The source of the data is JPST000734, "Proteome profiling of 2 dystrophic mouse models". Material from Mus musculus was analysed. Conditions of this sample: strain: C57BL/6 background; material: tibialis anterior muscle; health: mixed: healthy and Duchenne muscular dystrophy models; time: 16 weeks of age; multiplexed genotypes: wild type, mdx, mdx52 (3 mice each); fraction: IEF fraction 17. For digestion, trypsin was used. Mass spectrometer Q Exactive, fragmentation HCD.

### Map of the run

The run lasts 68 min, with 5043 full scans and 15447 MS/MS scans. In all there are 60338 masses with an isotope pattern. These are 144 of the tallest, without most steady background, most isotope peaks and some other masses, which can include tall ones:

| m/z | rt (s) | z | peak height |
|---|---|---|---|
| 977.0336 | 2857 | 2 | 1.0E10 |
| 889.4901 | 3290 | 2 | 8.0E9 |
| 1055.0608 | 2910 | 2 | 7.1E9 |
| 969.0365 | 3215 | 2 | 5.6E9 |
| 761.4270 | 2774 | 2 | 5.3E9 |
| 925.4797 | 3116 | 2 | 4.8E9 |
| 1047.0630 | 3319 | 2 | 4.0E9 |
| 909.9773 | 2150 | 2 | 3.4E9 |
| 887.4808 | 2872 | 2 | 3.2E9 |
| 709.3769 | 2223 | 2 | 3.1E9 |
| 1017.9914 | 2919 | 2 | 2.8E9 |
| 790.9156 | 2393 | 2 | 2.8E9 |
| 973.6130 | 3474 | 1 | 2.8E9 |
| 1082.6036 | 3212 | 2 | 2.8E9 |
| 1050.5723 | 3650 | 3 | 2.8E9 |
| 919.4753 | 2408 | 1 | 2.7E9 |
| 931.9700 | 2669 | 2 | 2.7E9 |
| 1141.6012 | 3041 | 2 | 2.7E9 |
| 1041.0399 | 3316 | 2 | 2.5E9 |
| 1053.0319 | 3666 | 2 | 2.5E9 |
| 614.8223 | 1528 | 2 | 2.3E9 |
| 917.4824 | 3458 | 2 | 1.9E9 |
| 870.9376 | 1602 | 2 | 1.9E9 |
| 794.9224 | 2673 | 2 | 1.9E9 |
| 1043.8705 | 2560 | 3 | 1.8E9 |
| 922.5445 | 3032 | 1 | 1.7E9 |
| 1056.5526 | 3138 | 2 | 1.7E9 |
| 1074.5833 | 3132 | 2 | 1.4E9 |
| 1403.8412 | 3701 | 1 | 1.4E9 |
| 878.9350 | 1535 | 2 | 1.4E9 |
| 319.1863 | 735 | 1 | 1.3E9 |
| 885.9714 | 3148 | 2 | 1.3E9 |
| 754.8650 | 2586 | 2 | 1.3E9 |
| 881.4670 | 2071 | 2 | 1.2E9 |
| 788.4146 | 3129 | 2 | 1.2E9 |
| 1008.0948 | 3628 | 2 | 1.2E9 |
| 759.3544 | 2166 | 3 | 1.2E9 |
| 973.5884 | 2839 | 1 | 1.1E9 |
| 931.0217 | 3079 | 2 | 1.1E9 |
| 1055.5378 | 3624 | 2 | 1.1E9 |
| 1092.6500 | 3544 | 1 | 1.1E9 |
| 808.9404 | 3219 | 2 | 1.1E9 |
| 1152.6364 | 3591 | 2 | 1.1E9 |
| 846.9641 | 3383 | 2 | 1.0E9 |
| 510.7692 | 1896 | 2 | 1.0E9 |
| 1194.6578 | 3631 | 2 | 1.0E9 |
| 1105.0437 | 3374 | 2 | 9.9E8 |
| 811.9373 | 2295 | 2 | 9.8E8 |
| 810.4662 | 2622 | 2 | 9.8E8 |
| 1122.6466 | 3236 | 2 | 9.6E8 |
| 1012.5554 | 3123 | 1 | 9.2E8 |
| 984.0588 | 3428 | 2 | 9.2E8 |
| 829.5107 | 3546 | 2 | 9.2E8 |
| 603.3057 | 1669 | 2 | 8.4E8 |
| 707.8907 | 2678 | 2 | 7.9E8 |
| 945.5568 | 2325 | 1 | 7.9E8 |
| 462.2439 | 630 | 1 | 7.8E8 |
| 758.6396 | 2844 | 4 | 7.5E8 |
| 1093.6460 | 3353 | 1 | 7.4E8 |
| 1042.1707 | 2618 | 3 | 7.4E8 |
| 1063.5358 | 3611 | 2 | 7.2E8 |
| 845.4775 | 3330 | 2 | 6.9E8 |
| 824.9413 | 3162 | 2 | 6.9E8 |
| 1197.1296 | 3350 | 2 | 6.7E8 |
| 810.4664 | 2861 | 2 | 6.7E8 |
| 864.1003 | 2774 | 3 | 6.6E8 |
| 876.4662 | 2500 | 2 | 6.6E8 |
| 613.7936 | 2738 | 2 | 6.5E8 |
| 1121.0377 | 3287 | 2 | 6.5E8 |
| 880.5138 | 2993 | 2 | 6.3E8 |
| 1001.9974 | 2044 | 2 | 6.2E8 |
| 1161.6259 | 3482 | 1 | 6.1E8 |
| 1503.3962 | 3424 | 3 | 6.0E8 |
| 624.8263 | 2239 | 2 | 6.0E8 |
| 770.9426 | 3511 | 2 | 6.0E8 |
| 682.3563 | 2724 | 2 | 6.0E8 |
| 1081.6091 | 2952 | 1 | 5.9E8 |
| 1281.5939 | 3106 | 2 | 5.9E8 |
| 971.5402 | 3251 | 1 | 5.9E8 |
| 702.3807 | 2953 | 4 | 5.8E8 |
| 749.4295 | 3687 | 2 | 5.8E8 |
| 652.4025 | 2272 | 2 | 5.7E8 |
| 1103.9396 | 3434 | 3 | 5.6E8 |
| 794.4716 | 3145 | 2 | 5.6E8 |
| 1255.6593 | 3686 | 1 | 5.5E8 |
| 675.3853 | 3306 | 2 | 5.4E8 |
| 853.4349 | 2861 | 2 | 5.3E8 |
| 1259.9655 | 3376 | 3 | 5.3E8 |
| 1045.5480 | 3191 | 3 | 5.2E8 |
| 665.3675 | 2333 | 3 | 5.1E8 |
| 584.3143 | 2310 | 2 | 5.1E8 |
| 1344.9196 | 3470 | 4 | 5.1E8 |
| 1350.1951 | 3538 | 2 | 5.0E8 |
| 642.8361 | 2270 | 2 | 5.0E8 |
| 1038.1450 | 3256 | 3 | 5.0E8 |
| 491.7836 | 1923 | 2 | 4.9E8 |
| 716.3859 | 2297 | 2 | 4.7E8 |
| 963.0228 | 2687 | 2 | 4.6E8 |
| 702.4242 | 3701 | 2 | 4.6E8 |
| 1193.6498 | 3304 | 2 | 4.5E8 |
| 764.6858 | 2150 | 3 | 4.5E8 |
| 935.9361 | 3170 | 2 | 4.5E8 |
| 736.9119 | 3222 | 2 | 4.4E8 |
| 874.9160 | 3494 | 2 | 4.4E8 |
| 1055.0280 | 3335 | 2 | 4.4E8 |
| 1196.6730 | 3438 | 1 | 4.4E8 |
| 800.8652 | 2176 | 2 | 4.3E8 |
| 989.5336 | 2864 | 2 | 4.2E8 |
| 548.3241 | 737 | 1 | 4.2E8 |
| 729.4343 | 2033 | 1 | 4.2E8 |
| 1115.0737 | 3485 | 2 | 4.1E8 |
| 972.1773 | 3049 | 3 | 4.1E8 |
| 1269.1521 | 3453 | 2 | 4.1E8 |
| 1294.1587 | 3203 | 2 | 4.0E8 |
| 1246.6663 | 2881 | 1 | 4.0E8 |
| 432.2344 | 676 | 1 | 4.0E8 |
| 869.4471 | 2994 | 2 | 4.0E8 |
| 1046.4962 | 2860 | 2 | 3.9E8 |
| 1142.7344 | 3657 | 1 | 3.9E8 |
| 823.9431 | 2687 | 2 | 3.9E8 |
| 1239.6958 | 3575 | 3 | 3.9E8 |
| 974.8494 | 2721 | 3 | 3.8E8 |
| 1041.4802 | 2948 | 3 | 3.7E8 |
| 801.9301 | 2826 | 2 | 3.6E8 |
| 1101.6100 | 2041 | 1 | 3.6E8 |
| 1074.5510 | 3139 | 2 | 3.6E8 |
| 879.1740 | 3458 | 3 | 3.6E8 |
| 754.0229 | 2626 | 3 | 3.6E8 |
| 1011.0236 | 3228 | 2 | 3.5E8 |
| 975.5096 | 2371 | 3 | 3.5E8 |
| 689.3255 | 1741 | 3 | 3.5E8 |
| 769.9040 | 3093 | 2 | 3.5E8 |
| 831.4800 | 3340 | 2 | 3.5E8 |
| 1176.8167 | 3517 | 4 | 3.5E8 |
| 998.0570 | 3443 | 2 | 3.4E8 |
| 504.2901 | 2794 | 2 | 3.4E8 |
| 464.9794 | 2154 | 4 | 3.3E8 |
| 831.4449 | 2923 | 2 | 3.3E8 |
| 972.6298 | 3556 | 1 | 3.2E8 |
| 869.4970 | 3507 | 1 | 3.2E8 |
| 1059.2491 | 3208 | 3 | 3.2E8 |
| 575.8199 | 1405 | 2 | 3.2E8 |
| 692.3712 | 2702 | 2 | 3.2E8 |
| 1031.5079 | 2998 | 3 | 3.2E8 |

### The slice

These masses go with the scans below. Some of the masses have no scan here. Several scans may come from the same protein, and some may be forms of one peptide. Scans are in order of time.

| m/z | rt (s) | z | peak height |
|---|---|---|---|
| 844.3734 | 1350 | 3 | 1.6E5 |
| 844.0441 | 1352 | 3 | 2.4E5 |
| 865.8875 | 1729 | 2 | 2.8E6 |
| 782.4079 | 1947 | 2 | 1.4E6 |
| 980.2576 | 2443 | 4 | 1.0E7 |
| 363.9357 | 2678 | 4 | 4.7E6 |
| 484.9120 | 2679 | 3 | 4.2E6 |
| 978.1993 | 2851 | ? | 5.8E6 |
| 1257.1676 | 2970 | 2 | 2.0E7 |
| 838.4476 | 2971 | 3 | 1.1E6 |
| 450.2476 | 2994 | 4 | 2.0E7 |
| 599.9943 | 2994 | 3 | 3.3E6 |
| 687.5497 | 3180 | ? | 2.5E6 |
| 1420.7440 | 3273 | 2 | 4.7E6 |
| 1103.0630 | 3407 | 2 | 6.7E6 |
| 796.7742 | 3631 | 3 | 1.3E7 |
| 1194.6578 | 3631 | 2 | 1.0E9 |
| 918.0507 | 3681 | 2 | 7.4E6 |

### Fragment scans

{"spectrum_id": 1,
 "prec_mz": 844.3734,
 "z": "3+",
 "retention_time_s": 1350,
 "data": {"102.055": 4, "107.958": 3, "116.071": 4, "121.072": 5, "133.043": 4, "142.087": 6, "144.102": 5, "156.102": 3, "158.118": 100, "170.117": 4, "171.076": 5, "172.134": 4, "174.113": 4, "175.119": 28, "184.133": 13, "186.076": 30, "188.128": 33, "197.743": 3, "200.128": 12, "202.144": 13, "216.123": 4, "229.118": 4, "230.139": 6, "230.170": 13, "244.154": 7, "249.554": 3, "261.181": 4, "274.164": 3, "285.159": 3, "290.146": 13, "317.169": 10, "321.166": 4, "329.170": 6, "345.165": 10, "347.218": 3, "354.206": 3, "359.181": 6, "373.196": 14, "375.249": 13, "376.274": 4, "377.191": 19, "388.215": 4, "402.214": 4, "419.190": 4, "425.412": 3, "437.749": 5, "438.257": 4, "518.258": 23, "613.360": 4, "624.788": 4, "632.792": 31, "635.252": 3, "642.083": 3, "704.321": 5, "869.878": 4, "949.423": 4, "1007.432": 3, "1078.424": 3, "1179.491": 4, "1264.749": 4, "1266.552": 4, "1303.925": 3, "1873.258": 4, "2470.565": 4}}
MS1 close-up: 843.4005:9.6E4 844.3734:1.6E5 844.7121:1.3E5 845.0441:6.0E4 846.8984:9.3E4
Possible identities:
- [TMT6plex]-SRENSVC[Carbamidomethyl]SDTSESSAADVEDR picked at isotope +1 - 80%
- [TMT6plex]-SREN[Deamidated]SVC[Carbamidomethyl]SDTSESSAADVEDR - 10%
A deamidated peptide is hard to tell from a heavier isotope of the unmodified one.
Source protein: Unconventional prefoldin RPB5 interactor (Uri1, Q3TLD5)
Explained peaks for the leading candidate: 102.055 -> imm. E; 133.043 -> imm. C(cam); 175.119 -> y(1); 230.170 -> intact tag; 290.146 -> y(2); 402.214 -> b(5)^2; 419.190 -> y(3); 518.258 -> y(4); 632.792 -> b(9)^2; 704.321 -> y(6); 869.878 -> b(14)-17^2; 949.423 -> y(9); 1266.552 -> y(12)

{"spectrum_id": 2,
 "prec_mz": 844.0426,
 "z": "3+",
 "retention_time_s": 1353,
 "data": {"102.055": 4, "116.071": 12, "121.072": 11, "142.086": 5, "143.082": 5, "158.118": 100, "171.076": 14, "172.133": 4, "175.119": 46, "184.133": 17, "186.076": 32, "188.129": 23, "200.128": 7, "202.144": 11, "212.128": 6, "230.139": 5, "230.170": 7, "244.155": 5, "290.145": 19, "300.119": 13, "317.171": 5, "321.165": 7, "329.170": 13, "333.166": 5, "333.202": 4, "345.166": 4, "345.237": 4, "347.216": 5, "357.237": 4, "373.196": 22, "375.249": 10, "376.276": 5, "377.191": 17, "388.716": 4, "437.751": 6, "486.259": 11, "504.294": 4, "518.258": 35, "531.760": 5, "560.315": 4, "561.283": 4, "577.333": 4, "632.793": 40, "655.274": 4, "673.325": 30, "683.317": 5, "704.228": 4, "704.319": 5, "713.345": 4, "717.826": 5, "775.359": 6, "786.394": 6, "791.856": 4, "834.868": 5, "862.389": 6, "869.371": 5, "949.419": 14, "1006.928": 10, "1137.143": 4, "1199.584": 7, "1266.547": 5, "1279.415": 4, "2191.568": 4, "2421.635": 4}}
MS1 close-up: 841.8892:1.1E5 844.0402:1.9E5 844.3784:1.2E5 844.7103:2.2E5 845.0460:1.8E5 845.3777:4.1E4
Possible identities:
- [TMT6plex]-SRENSVC[Carbamidomethyl]SDTSESSAADVEDR - 99%
Source protein: Unconventional prefoldin RPB5 interactor (Uri1, Q3TLD5)
Explained peaks: 102.055 -> imm. E; 175.119 -> y(1); 230.170 -> intact tag; 290.145 -> y(2); 518.258 -> y(4); 531.760 -> b(7)^2; 632.793 -> b(9)^2; 683.317 -> b(10)^2; 704.319 -> y(6); 717.826 -> b(11)-18^2; 775.359 -> y(7); 786.394 -> b(5)-17; 834.868 -> b(13)^2; 862.389 -> y(8); 869.371 -> b(14)-18^2; 949.419 -> y(9); 1006.928 -> b(17)^2; 1266.547 -> y(12)

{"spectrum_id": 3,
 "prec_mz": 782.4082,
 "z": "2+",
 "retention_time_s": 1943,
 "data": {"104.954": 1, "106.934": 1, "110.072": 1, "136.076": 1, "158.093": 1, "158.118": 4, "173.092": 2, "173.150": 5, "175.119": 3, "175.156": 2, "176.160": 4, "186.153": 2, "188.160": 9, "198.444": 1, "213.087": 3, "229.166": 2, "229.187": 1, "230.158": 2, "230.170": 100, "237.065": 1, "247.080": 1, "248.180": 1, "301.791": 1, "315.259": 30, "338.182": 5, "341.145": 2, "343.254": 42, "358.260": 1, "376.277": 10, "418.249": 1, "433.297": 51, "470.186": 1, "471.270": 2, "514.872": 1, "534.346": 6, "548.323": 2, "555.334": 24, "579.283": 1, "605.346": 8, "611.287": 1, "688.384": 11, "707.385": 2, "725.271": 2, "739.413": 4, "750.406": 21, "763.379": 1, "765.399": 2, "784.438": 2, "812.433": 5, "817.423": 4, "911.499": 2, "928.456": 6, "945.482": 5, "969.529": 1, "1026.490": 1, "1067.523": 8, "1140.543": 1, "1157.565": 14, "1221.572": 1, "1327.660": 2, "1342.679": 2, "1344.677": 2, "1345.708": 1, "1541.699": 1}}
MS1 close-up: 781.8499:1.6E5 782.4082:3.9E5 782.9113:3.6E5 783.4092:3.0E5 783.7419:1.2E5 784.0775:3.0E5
Possible identities:
- [TMT6plex]-LPDQEM[Oxidation]GDGK[TMT6plex] - 99%
Source protein: Brefeldin A-inhibited guanine nucleotide-exchange protein 2 (Arfgef2, A2A5R2)
Explained peaks: 230.170 -> intact tag; 315.259 -> a(1); 341.145 -> PDQ internal; 343.254 -> b(1); 376.277 -> y(1); 433.297 -> y(2); 470.186 -> PDQE internal; 548.323 -> y(3); 555.334 -> b(3); 579.283 -> y(9)-64^2; 605.346 -> y(4); 611.287 -> y(9)^2; 688.384 -> y(5)-64; 750.406 -> precursor-64^2; 784.438 -> a(5); 812.433 -> b(5); 817.423 -> y(6)-64; 945.482 -> y(7)-64; 1067.523 -> b(8)-64; 1157.565 -> y(9)-64; 1221.572 -> y(9)

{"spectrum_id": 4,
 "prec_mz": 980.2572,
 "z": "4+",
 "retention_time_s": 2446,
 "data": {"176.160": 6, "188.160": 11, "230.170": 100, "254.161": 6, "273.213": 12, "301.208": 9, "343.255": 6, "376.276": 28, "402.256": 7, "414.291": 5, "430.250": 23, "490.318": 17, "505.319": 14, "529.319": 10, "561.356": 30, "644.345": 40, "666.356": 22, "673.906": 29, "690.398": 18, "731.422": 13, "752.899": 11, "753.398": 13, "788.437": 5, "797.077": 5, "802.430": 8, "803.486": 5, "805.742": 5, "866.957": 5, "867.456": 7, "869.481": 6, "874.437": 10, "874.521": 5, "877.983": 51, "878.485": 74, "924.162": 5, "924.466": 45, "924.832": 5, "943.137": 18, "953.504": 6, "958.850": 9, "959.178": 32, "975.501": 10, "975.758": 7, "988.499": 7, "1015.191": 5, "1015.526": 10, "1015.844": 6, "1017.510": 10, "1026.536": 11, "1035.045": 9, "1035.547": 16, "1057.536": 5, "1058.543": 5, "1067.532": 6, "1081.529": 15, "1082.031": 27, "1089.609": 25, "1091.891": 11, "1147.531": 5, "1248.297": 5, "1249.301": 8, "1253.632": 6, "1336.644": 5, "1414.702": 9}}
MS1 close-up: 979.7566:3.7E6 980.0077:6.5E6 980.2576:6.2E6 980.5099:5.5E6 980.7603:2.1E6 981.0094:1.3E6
Possible identities:
- [TMT6plex]-AEVDTESGEK[TMT6plex]VEDQGEPRPSLDAGSAIEANK[TMT6plex] picked at isotope +2 - 98%
Source protein: Isoform 2 of Sarcalumenin (Srl, Q7TQ48-1)
Explained peaks: 230.170 -> intact tag; 254.161 -> PR internal; 273.213 -> a(1); 301.208 -> b(1); 376.276 -> y(1); 402.256 -> a(2); 430.250 -> b(2); 490.318 -> y(2); 529.319 -> b(3); 561.356 -> y(3); 644.345 -> b(4); 666.356 -> PRPSLD internal; 690.398 -> y(4); 752.899 -> b(10)^2; 753.398 -> b(10)^2 13C; 802.430 -> b(11)^2; 803.486 -> y(5); 805.742 -> b(18)^3; 866.957 -> b(12)^2; 867.456 -> b(12)^2 13C; 874.437 -> b(6); 874.521 -> y(6); 877.983 -> y(15)^2; 878.485 -> y(15)^2 13C; 924.466 -> b(13)^2; 943.137 -> b(22)^3; 975.501 -> precursor-17^4; 975.758 -> precursor-17^4 13C; 988.499 -> b(14)^2; 1026.536 -> y(18)-17^2; 1035.045 -> y(18)^2; 1035.547 -> y(18)^2 13C; 1081.529 -> b(16)^2; 1082.031 -> b(16)^2 13C; 1089.609 -> y(9); 1147.531 -> b(9)

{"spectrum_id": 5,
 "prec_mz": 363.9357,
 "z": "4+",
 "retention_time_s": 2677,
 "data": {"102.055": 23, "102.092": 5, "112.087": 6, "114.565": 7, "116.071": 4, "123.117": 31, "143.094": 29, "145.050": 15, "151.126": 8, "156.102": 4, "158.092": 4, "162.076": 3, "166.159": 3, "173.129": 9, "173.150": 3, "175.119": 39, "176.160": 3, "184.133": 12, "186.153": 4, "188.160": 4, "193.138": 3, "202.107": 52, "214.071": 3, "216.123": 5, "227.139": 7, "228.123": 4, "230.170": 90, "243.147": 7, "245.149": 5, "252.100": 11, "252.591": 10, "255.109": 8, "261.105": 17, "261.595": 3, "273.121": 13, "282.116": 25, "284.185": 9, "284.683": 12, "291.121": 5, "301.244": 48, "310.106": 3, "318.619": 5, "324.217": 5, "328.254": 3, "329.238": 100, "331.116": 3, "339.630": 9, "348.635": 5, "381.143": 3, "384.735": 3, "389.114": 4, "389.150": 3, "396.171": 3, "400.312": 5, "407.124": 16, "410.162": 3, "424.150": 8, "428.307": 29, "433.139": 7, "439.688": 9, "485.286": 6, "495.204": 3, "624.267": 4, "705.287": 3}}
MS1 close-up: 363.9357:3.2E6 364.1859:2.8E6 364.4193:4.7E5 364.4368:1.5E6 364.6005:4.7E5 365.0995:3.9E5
Possible identities:
- [TMT6plex]-VVESLDVGPDR with a calcium ion in place of two protons (+37.947 Da) (unlocalised) - 90%
Source protein: Collagen alpha-3(VI) chain (Col6a3, E9PWQ3)
Explained peaks: 102.055 -> imm. E; 112.087 -> imm. R-17; 158.092 -> y(1)-17; 175.119 -> y(1); 230.170 -> intact tag; 282.116 -> y(5)-18^2; 291.121 -> y(5)^2; 301.244 -> a(1); 329.238 -> b(1); 339.630 -> y(6)-18^2; 348.635 -> y(6)^2; 396.171 -> y(7)-18^2; 400.312 -> a(2); 407.124 -> VGPD[Cation:Ca] internal; 428.307 -> b(2); 439.688 -> y(8)-18^2

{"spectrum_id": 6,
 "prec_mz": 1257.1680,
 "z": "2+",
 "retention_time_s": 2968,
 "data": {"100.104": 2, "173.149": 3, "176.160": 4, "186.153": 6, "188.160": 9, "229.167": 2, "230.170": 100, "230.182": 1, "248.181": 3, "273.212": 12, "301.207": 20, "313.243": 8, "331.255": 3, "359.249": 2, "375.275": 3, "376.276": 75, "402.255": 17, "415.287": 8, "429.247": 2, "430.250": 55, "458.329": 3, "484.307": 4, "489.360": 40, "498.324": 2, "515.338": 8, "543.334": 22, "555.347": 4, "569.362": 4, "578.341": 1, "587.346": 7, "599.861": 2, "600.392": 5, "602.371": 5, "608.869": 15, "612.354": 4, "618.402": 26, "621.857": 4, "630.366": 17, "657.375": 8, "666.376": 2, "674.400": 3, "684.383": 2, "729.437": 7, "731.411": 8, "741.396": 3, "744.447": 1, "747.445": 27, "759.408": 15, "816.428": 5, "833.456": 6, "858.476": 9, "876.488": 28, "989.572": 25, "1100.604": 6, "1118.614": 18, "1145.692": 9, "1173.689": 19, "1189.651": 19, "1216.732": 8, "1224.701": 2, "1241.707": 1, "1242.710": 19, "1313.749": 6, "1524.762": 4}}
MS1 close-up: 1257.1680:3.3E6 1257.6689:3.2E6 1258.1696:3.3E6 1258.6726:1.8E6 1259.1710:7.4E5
Possible identities:
- [TMT6plex]-AELSEGK[TMT6plex]C[Trioxidation]AELEEELK[TMT6plex] - 90%
Source protein: Tropomyosin alpha-1 chain (Tpm1, P58771)
Explained peaks: 230.170 -> intact tag; 273.212 -> a(1); 301.207 -> b(1); 359.249 -> y(1)-17; 376.276 -> y(1); 402.255 -> a(2); 415.287 -> GK[TMT6plex] internal; 430.250 -> b(2); 489.360 -> y(2); 515.338 -> a(3); 543.334 -> b(3); 600.392 -> y(3)-18; 602.371 -> a(4); 612.354 -> b(4)-18; 618.402 -> y(3); 630.366 -> b(4); 729.437 -> y(4)-18; 731.411 -> a(5); 741.396 -> b(5)-18; 747.445 -> y(4); 759.408 -> b(5); 816.428 -> b(6); 858.476 -> y(5)-18; 876.488 -> y(5); 989.572 -> y(6); 1100.604 -> y(7)-18; 1118.614 -> y(7); 1145.692 -> a(7); 1173.689 -> b(7); 1189.651 -> y(8); 1524.762 -> b(10)

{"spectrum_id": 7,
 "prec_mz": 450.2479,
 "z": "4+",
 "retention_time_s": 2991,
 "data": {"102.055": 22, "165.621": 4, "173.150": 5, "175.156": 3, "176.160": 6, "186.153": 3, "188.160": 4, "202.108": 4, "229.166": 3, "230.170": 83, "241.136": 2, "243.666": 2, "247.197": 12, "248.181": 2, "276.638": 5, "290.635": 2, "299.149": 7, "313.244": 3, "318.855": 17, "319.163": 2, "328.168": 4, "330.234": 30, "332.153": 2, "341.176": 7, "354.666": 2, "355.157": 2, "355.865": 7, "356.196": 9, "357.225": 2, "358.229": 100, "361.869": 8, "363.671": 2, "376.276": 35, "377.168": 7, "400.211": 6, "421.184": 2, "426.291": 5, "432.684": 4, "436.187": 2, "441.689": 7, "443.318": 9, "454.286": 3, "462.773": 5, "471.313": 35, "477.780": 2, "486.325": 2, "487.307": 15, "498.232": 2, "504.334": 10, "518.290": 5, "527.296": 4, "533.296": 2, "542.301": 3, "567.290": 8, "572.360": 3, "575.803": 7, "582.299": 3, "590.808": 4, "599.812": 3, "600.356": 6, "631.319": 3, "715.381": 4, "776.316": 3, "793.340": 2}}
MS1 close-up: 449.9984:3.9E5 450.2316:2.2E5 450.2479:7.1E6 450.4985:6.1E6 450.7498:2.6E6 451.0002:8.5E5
Possible identities:
- [TMT6plex]-QLEDELVSLQK[TMT6plex] plus a calcium ion in place of two protons (+37.947 Da), site not determined - 90%
Source protein: Tropomyosin alpha-1 chain (Tpm1, P58771)
Explained peaks: 102.055 -> imm. E; 230.170 -> intact tag; 330.234 -> a(1); 358.229 -> b(1); 376.276 -> y(1); 443.318 -> a(2); 454.286 -> b(2)-17; 471.313 -> b(2); 486.325 -> y(2)-18; 487.307 -> y(2)-17; 504.334 -> y(2); 533.296 -> y(7)-18^2; 542.301 -> y(7)^2; 572.360 -> a(3); 590.808 -> y(8)-18^2; 599.812 -> y(8)^2; 600.356 -> b(3); 715.381 -> b(4)

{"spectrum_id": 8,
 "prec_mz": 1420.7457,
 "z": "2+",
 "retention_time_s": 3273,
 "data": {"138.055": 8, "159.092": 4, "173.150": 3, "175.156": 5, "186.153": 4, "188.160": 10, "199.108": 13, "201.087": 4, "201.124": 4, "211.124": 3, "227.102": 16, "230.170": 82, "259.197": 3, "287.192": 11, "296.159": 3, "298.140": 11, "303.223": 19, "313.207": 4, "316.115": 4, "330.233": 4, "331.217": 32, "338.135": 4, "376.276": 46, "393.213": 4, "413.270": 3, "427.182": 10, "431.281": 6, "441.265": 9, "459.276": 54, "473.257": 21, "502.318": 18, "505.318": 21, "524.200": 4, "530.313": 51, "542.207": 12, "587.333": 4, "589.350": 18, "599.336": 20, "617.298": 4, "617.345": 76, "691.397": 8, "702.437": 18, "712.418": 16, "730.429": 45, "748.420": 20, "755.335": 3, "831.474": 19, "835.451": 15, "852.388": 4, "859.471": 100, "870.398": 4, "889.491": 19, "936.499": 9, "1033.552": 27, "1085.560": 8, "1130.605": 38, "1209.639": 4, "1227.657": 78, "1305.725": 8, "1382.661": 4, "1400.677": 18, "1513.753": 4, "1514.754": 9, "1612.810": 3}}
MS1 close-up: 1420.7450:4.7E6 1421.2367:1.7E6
Possible identities:
- [TMT6plex]-TQASLEPEAEDLVPPPTSGWEK[TMT6plex] picked at isotope +1 - 99%
Source protein: Cardiomyopathy-associated protein 5 (Cmya5, Q70KF4)
Explained peaks: 159.092 -> imm. W; 199.108 -> PT internal; 201.087 -> EA internal; 201.124 -> SL internal; 227.102 -> EP internal; 230.170 -> intact tag; 296.159 -> PPT internal; 298.140 -> PEA internal; 303.223 -> a(1); 316.115 -> AED internal; 331.217 -> b(1); 376.276 -> y(1); 393.213 -> PPPT internal; 427.182 -> EPEA internal; 431.281 -> a(2); 441.265 -> b(2)-18; 459.276 -> b(2); 502.318 -> a(3); 505.318 -> y(2); 530.313 -> b(3); 542.207 -> PEAED internal; 589.350 -> a(4); 599.336 -> b(4)-18; 617.345 -> b(4); 691.397 -> y(3); 702.437 -> a(5); 712.418 -> b(5)-18; 730.429 -> b(5); 748.420 -> y(4); 831.474 -> a(6); 835.451 -> y(5); 859.471 -> b(6); 936.499 -> y(6); 1033.552 -> y(7); 1085.560 -> b(8); 1130.605 -> y(8); 1209.639 -> y(9)-18; 1227.657 -> y(9); 1382.661 -> b(11)-18; 1400.677 -> b(11); 1513.753 -> b(12); 1514.754 -> b(12) 13C

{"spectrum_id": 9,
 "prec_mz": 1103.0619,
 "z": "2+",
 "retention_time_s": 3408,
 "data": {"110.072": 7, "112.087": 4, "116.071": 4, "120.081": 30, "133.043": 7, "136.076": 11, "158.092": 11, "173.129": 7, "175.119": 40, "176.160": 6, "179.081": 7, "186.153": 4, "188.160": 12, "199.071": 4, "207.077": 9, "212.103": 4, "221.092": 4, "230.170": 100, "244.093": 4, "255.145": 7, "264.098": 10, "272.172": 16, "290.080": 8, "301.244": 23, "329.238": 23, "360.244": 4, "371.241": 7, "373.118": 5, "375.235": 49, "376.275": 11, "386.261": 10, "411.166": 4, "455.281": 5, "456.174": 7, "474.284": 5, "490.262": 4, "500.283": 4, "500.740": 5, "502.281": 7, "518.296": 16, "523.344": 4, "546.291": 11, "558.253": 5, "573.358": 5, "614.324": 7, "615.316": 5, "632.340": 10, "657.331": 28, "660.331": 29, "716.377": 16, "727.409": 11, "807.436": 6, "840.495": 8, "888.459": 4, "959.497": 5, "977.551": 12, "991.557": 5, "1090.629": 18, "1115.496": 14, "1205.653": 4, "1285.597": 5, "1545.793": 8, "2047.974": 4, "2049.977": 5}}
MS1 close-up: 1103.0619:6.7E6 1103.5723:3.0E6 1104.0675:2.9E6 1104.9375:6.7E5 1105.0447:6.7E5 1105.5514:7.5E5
Possible identities:
- [TMT6plex]-VGC[Carbamidomethyl]NPNEDVAIFAVDSLR - 99%
Source protein: Brefeldin A-inhibited guanine nucleotide-exchange protein 2 (Arfgef2, A2A5R2) (or a close relative)
Explained peaks: 112.087 -> imm. R-17; 120.081 -> imm. F; 133.043 -> imm. C(cam); 158.092 -> y(1)-17; 175.119 -> y(1); 212.103 -> NP internal; 230.170 -> intact tag; 244.093 -> NE internal; 301.244 -> a(1); 329.238 -> b(1); 375.235 -> y(3); 386.261 -> b(2); 456.174 -> PNED internal; 490.262 -> y(4); 518.296 -> a(3); 546.291 -> b(3); 632.340 -> a(4); 660.331 -> b(4); 807.436 -> y(7); 991.557 -> y(9); 1090.629 -> y(10); 1115.496 -> b(8); 1205.653 -> y(11); 1285.597 -> b(10); 1545.793 -> y(14)

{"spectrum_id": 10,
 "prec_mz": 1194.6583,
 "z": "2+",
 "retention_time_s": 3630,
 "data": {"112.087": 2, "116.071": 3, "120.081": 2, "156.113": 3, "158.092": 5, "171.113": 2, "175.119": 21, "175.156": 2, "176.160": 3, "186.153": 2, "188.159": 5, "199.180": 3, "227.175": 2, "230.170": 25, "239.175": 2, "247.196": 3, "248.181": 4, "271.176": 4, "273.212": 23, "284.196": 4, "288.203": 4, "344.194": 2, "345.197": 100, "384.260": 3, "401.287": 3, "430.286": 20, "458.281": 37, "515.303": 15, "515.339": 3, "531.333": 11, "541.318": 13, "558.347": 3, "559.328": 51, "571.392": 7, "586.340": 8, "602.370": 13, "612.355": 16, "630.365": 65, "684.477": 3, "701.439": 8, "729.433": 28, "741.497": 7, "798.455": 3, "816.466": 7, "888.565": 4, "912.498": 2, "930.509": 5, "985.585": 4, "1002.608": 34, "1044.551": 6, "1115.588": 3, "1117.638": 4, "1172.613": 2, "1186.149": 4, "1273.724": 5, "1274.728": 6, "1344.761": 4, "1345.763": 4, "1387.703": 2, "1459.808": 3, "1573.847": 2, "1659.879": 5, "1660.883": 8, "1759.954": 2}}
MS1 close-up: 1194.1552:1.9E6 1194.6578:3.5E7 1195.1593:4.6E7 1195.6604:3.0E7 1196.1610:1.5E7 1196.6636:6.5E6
Possible identities:
- [TMT6plex]-DLTAVSNNAGVDNFGLGLLLR - 99%
Source protein: Succinyl-CoA:3-ketoacid coenzyme A transferase 1, mitochondrial (Oxct1, Q9D0K2)
Explained peaks: 112.087 -> imm. R-17; 120.081 -> imm. F; 158.092 -> y(1)-17; 171.113 -> AV internal; 175.119 -> y(1); 199.180 -> LL-28 internal; 227.175 -> LL internal; 230.170 -> intact tag; 271.176 -> y(2)-17; 284.196 -> LGL internal; 288.203 -> y(2); 345.197 -> b(1); 384.260 -> y(3)-17; 401.287 -> y(3); 430.286 -> a(2); 458.281 -> b(2); 531.333 -> a(3); 541.318 -> b(3)-18; 559.328 -> b(3); 571.392 -> y(5); 602.370 -> a(4); 612.355 -> b(4)-18; 630.365 -> b(4); 684.477 -> y(6); 701.439 -> a(5); 729.433 -> b(5); 741.497 -> y(7); 798.455 -> b(6)-18; 816.466 -> b(6); 888.565 -> y(8); 912.498 -> b(7)-18; 930.509 -> b(7); 985.585 -> y(9)-17; 1002.608 -> y(9); 1044.551 -> b(8); 1115.588 -> b(9); 1117.638 -> y(10); 1172.613 -> b(10); 1186.149 -> precursor-17^2; 1273.724 -> y(12); 1274.728 -> y(12) 13C; 1344.761 -> y(13); 1345.763 -> y(13) 13C; 1659.879 -> y(16); 1660.883 -> y(16) 13C

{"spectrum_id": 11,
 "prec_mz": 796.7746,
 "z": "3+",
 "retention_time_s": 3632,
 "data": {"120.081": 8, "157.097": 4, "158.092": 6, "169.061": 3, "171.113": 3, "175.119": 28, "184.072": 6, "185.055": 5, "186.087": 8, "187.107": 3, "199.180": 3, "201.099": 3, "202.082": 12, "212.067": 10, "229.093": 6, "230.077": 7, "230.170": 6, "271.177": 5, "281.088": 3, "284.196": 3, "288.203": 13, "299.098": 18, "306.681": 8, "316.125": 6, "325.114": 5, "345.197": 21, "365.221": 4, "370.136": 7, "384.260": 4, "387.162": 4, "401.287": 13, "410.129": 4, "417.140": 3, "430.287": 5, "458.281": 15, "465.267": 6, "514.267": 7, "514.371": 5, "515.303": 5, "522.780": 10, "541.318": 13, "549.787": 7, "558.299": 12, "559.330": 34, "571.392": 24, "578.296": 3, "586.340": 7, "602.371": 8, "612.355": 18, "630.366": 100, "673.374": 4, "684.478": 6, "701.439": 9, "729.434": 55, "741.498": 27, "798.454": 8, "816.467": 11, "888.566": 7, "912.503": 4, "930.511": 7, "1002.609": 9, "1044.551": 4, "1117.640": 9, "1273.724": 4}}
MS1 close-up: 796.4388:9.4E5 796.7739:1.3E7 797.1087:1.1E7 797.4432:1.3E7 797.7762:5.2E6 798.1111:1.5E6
The same neutral mass as scan 10, at another charge and at about the same time. The peaks in common include scan 10's y(3), y(5), y(6), y(7), y(8), y(9), y(10) and y(12).
Possible identities:
- [TMT6plex]-DLTAVSNNAGVDNFGLGLLLR - 99%
Source protein: Succinyl-CoA:3-ketoacid coenzyme A transferase 1, mitochondrial (Oxct1, Q9D0K2)
Explained peaks: 120.081 -> imm. F; 157.097 -> GV internal; 158.092 -> y(1)-17; 171.113 -> AV internal; 175.119 -> y(1); 184.072 -> SN-18 internal; 186.087 -> NA internal; 187.107 -> VS internal; 201.099 -> NN-28 internal; 202.082 -> SN internal; 229.093 -> NN internal; 230.077 -> DN internal; 230.170 -> intact tag; 271.177 -> y(2)-17; 284.196 -> LGL internal; 288.203 -> y(2); 316.125 -> SNN internal; 345.197 -> b(1); 384.260 -> y(3)-17; 387.162 -> SNNA internal; 401.287 -> y(3); 430.287 -> a(2); 458.281 -> b(2); 514.371 -> y(4); 541.318 -> b(3)-18; 559.330 -> b(3); 571.392 -> y(5); 602.371 -> a(4); 612.355 -> b(4)-18; 630.366 -> b(4); 684.478 -> y(6); 701.439 -> a(5); 729.434 -> b(5); 741.498 -> y(7); 798.454 -> b(6)-18; 816.467 -> b(6); 888.566 -> y(8); 912.503 -> b(7)-18; 930.511 -> b(7); 1002.609 -> y(9); 1044.551 -> b(8); 1117.640 -> y(10); 1273.724 -> y(12)

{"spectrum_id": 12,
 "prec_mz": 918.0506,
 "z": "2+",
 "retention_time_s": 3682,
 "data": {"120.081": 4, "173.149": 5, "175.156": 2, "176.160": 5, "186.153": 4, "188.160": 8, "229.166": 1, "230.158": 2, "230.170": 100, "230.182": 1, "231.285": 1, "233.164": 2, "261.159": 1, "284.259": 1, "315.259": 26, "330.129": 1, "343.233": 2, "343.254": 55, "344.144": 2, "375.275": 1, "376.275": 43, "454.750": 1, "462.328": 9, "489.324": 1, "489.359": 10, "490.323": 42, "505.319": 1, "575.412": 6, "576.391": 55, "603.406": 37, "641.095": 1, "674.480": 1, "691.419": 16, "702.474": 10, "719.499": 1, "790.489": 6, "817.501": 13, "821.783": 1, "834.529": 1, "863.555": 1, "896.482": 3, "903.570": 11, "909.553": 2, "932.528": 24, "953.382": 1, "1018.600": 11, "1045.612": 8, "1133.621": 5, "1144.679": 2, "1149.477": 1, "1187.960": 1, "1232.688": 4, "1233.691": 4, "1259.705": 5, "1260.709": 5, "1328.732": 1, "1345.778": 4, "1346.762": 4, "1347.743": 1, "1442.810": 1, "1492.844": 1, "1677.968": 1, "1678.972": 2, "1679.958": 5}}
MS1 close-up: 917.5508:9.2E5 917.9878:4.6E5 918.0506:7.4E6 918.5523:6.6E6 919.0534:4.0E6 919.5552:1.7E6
Possible identities:
- [TMT6plex]-LFLVDDLVDSLK[TMT6plex] - 99%
Source protein: Reticulon-4 (Rtn4, Q99P72)
Explained peaks: 120.081 -> imm. F; 230.170 -> intact tag; 233.164 -> FL-28 internal; 261.159 -> FL internal; 315.259 -> a(1); 330.129 -> VDD internal; 343.254 -> b(1); 344.144 -> DDL internal; 376.275 -> y(1); 462.328 -> a(2); 489.359 -> y(2); 490.323 -> b(2); 575.412 -> a(3); 576.391 -> y(3); 603.406 -> b(3); 674.480 -> a(4); 691.419 -> y(4); 702.474 -> b(4); 790.489 -> y(5); 817.501 -> b(5); 903.570 -> y(6); 932.528 -> b(6); 1018.600 -> y(7); 1045.612 -> b(7); 1133.621 -> y(8); 1144.679 -> b(8); 1232.688 -> y(9); 1233.691 -> y(9) 13C; 1259.705 -> b(9); 1260.709 -> b(9) 13C; 1328.732 -> b(10)-18; 1345.778 -> y(10); 1492.844 -> y(11)

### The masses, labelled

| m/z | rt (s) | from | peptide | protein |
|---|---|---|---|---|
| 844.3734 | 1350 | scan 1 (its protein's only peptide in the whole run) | [TMT6plex]-SRENSVC[Carbamidomethyl]SDTSESSAADVEDR picked at isotope +1 (uncertain) | Uri1 (rests on one peptide) |
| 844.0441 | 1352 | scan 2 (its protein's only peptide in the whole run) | [TMT6plex]-SRENSVC[Carbamidomethyl]SDTSESSAADVEDR | Uri1 (rests on one peptide) |
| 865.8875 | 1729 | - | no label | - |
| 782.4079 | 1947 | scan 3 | [TMT6plex]-LPDQEM[Oxidation]GDGK[TMT6plex] | Arfgef2 |
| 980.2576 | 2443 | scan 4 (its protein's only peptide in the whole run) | [TMT6plex]-AEVDTESGEK[TMT6plex]VEDQGEPRPSLDAGSAIEANK[TMT6plex] picked at isotope +2 | Srl (rests on one peptide) |
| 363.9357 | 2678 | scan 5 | [TMT6plex]-VVESLDVGPDR, carrying a calcium ion in place of two protons (+37.947 Da) at an undetermined site | Col6a3 |
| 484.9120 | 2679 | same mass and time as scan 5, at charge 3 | [TMT6plex]-VVESLDVGPDR + a calcium ion in place of two protons (+37.947 Da) (site open) | Col6a3 |
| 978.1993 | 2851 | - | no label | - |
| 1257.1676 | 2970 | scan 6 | [TMT6plex]-AELSEGK[TMT6plex]C[Trioxidation]AELEEELK[TMT6plex] | Tpm1 |
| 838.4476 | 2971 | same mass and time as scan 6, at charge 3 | [TMT6plex]-AELSEGK[TMT6plex]C[Trioxidation]AELEEELK[TMT6plex] | Tpm1 |
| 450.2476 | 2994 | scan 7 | [TMT6plex]-QLEDELVSLQK[TMT6plex] with a calcium ion in place of two protons (+37.947 Da); the site is not settled | Tpm1 |
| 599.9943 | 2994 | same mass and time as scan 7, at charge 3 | [TMT6plex]-QLEDELVSLQK[TMT6plex] with a calcium ion in place of two protons (+37.947 Da) (unlocalised) | Tpm1 |
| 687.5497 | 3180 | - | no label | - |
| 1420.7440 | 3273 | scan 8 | [TMT6plex]-TQASLEPEAEDLVPPPTSGWEK[TMT6plex] picked at isotope +1 | Cmya5 |
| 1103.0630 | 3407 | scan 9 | [TMT6plex]-VGC[Carbamidomethyl]NPNEDVAIFAVDSLR | Arfgef2 (or a close relative) |
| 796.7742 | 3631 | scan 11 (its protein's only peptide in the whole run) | [TMT6plex]-DLTAVSNNAGVDNFGLGLLLR | Oxct1 (rests on one peptide) |
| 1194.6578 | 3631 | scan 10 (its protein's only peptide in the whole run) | [TMT6plex]-DLTAVSNNAGVDNFGLGLLLR | Oxct1 (rests on one peptide) |
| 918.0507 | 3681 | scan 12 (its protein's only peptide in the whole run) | [TMT6plex]-LFLVDDLVDSLK[TMT6plex] | Rtn4 (rests on one peptide) |

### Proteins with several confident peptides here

- Scans 3 and 9: 2 peptides of Brefeldin A-inhibited guanine nucleotide-exchange protein 2 (Arfgef2, A2A5R2). These scans cover residues 603-612 and 1152-1169 of its 1792 residues. 1 of the peptides could also come from a close relative.
- Scans 6 and 7: 2 peptides of Tropomyosin alpha-1 chain (Tpm1, P58771). These scans cover residues 38-48 and 183-198 of its 284 residues.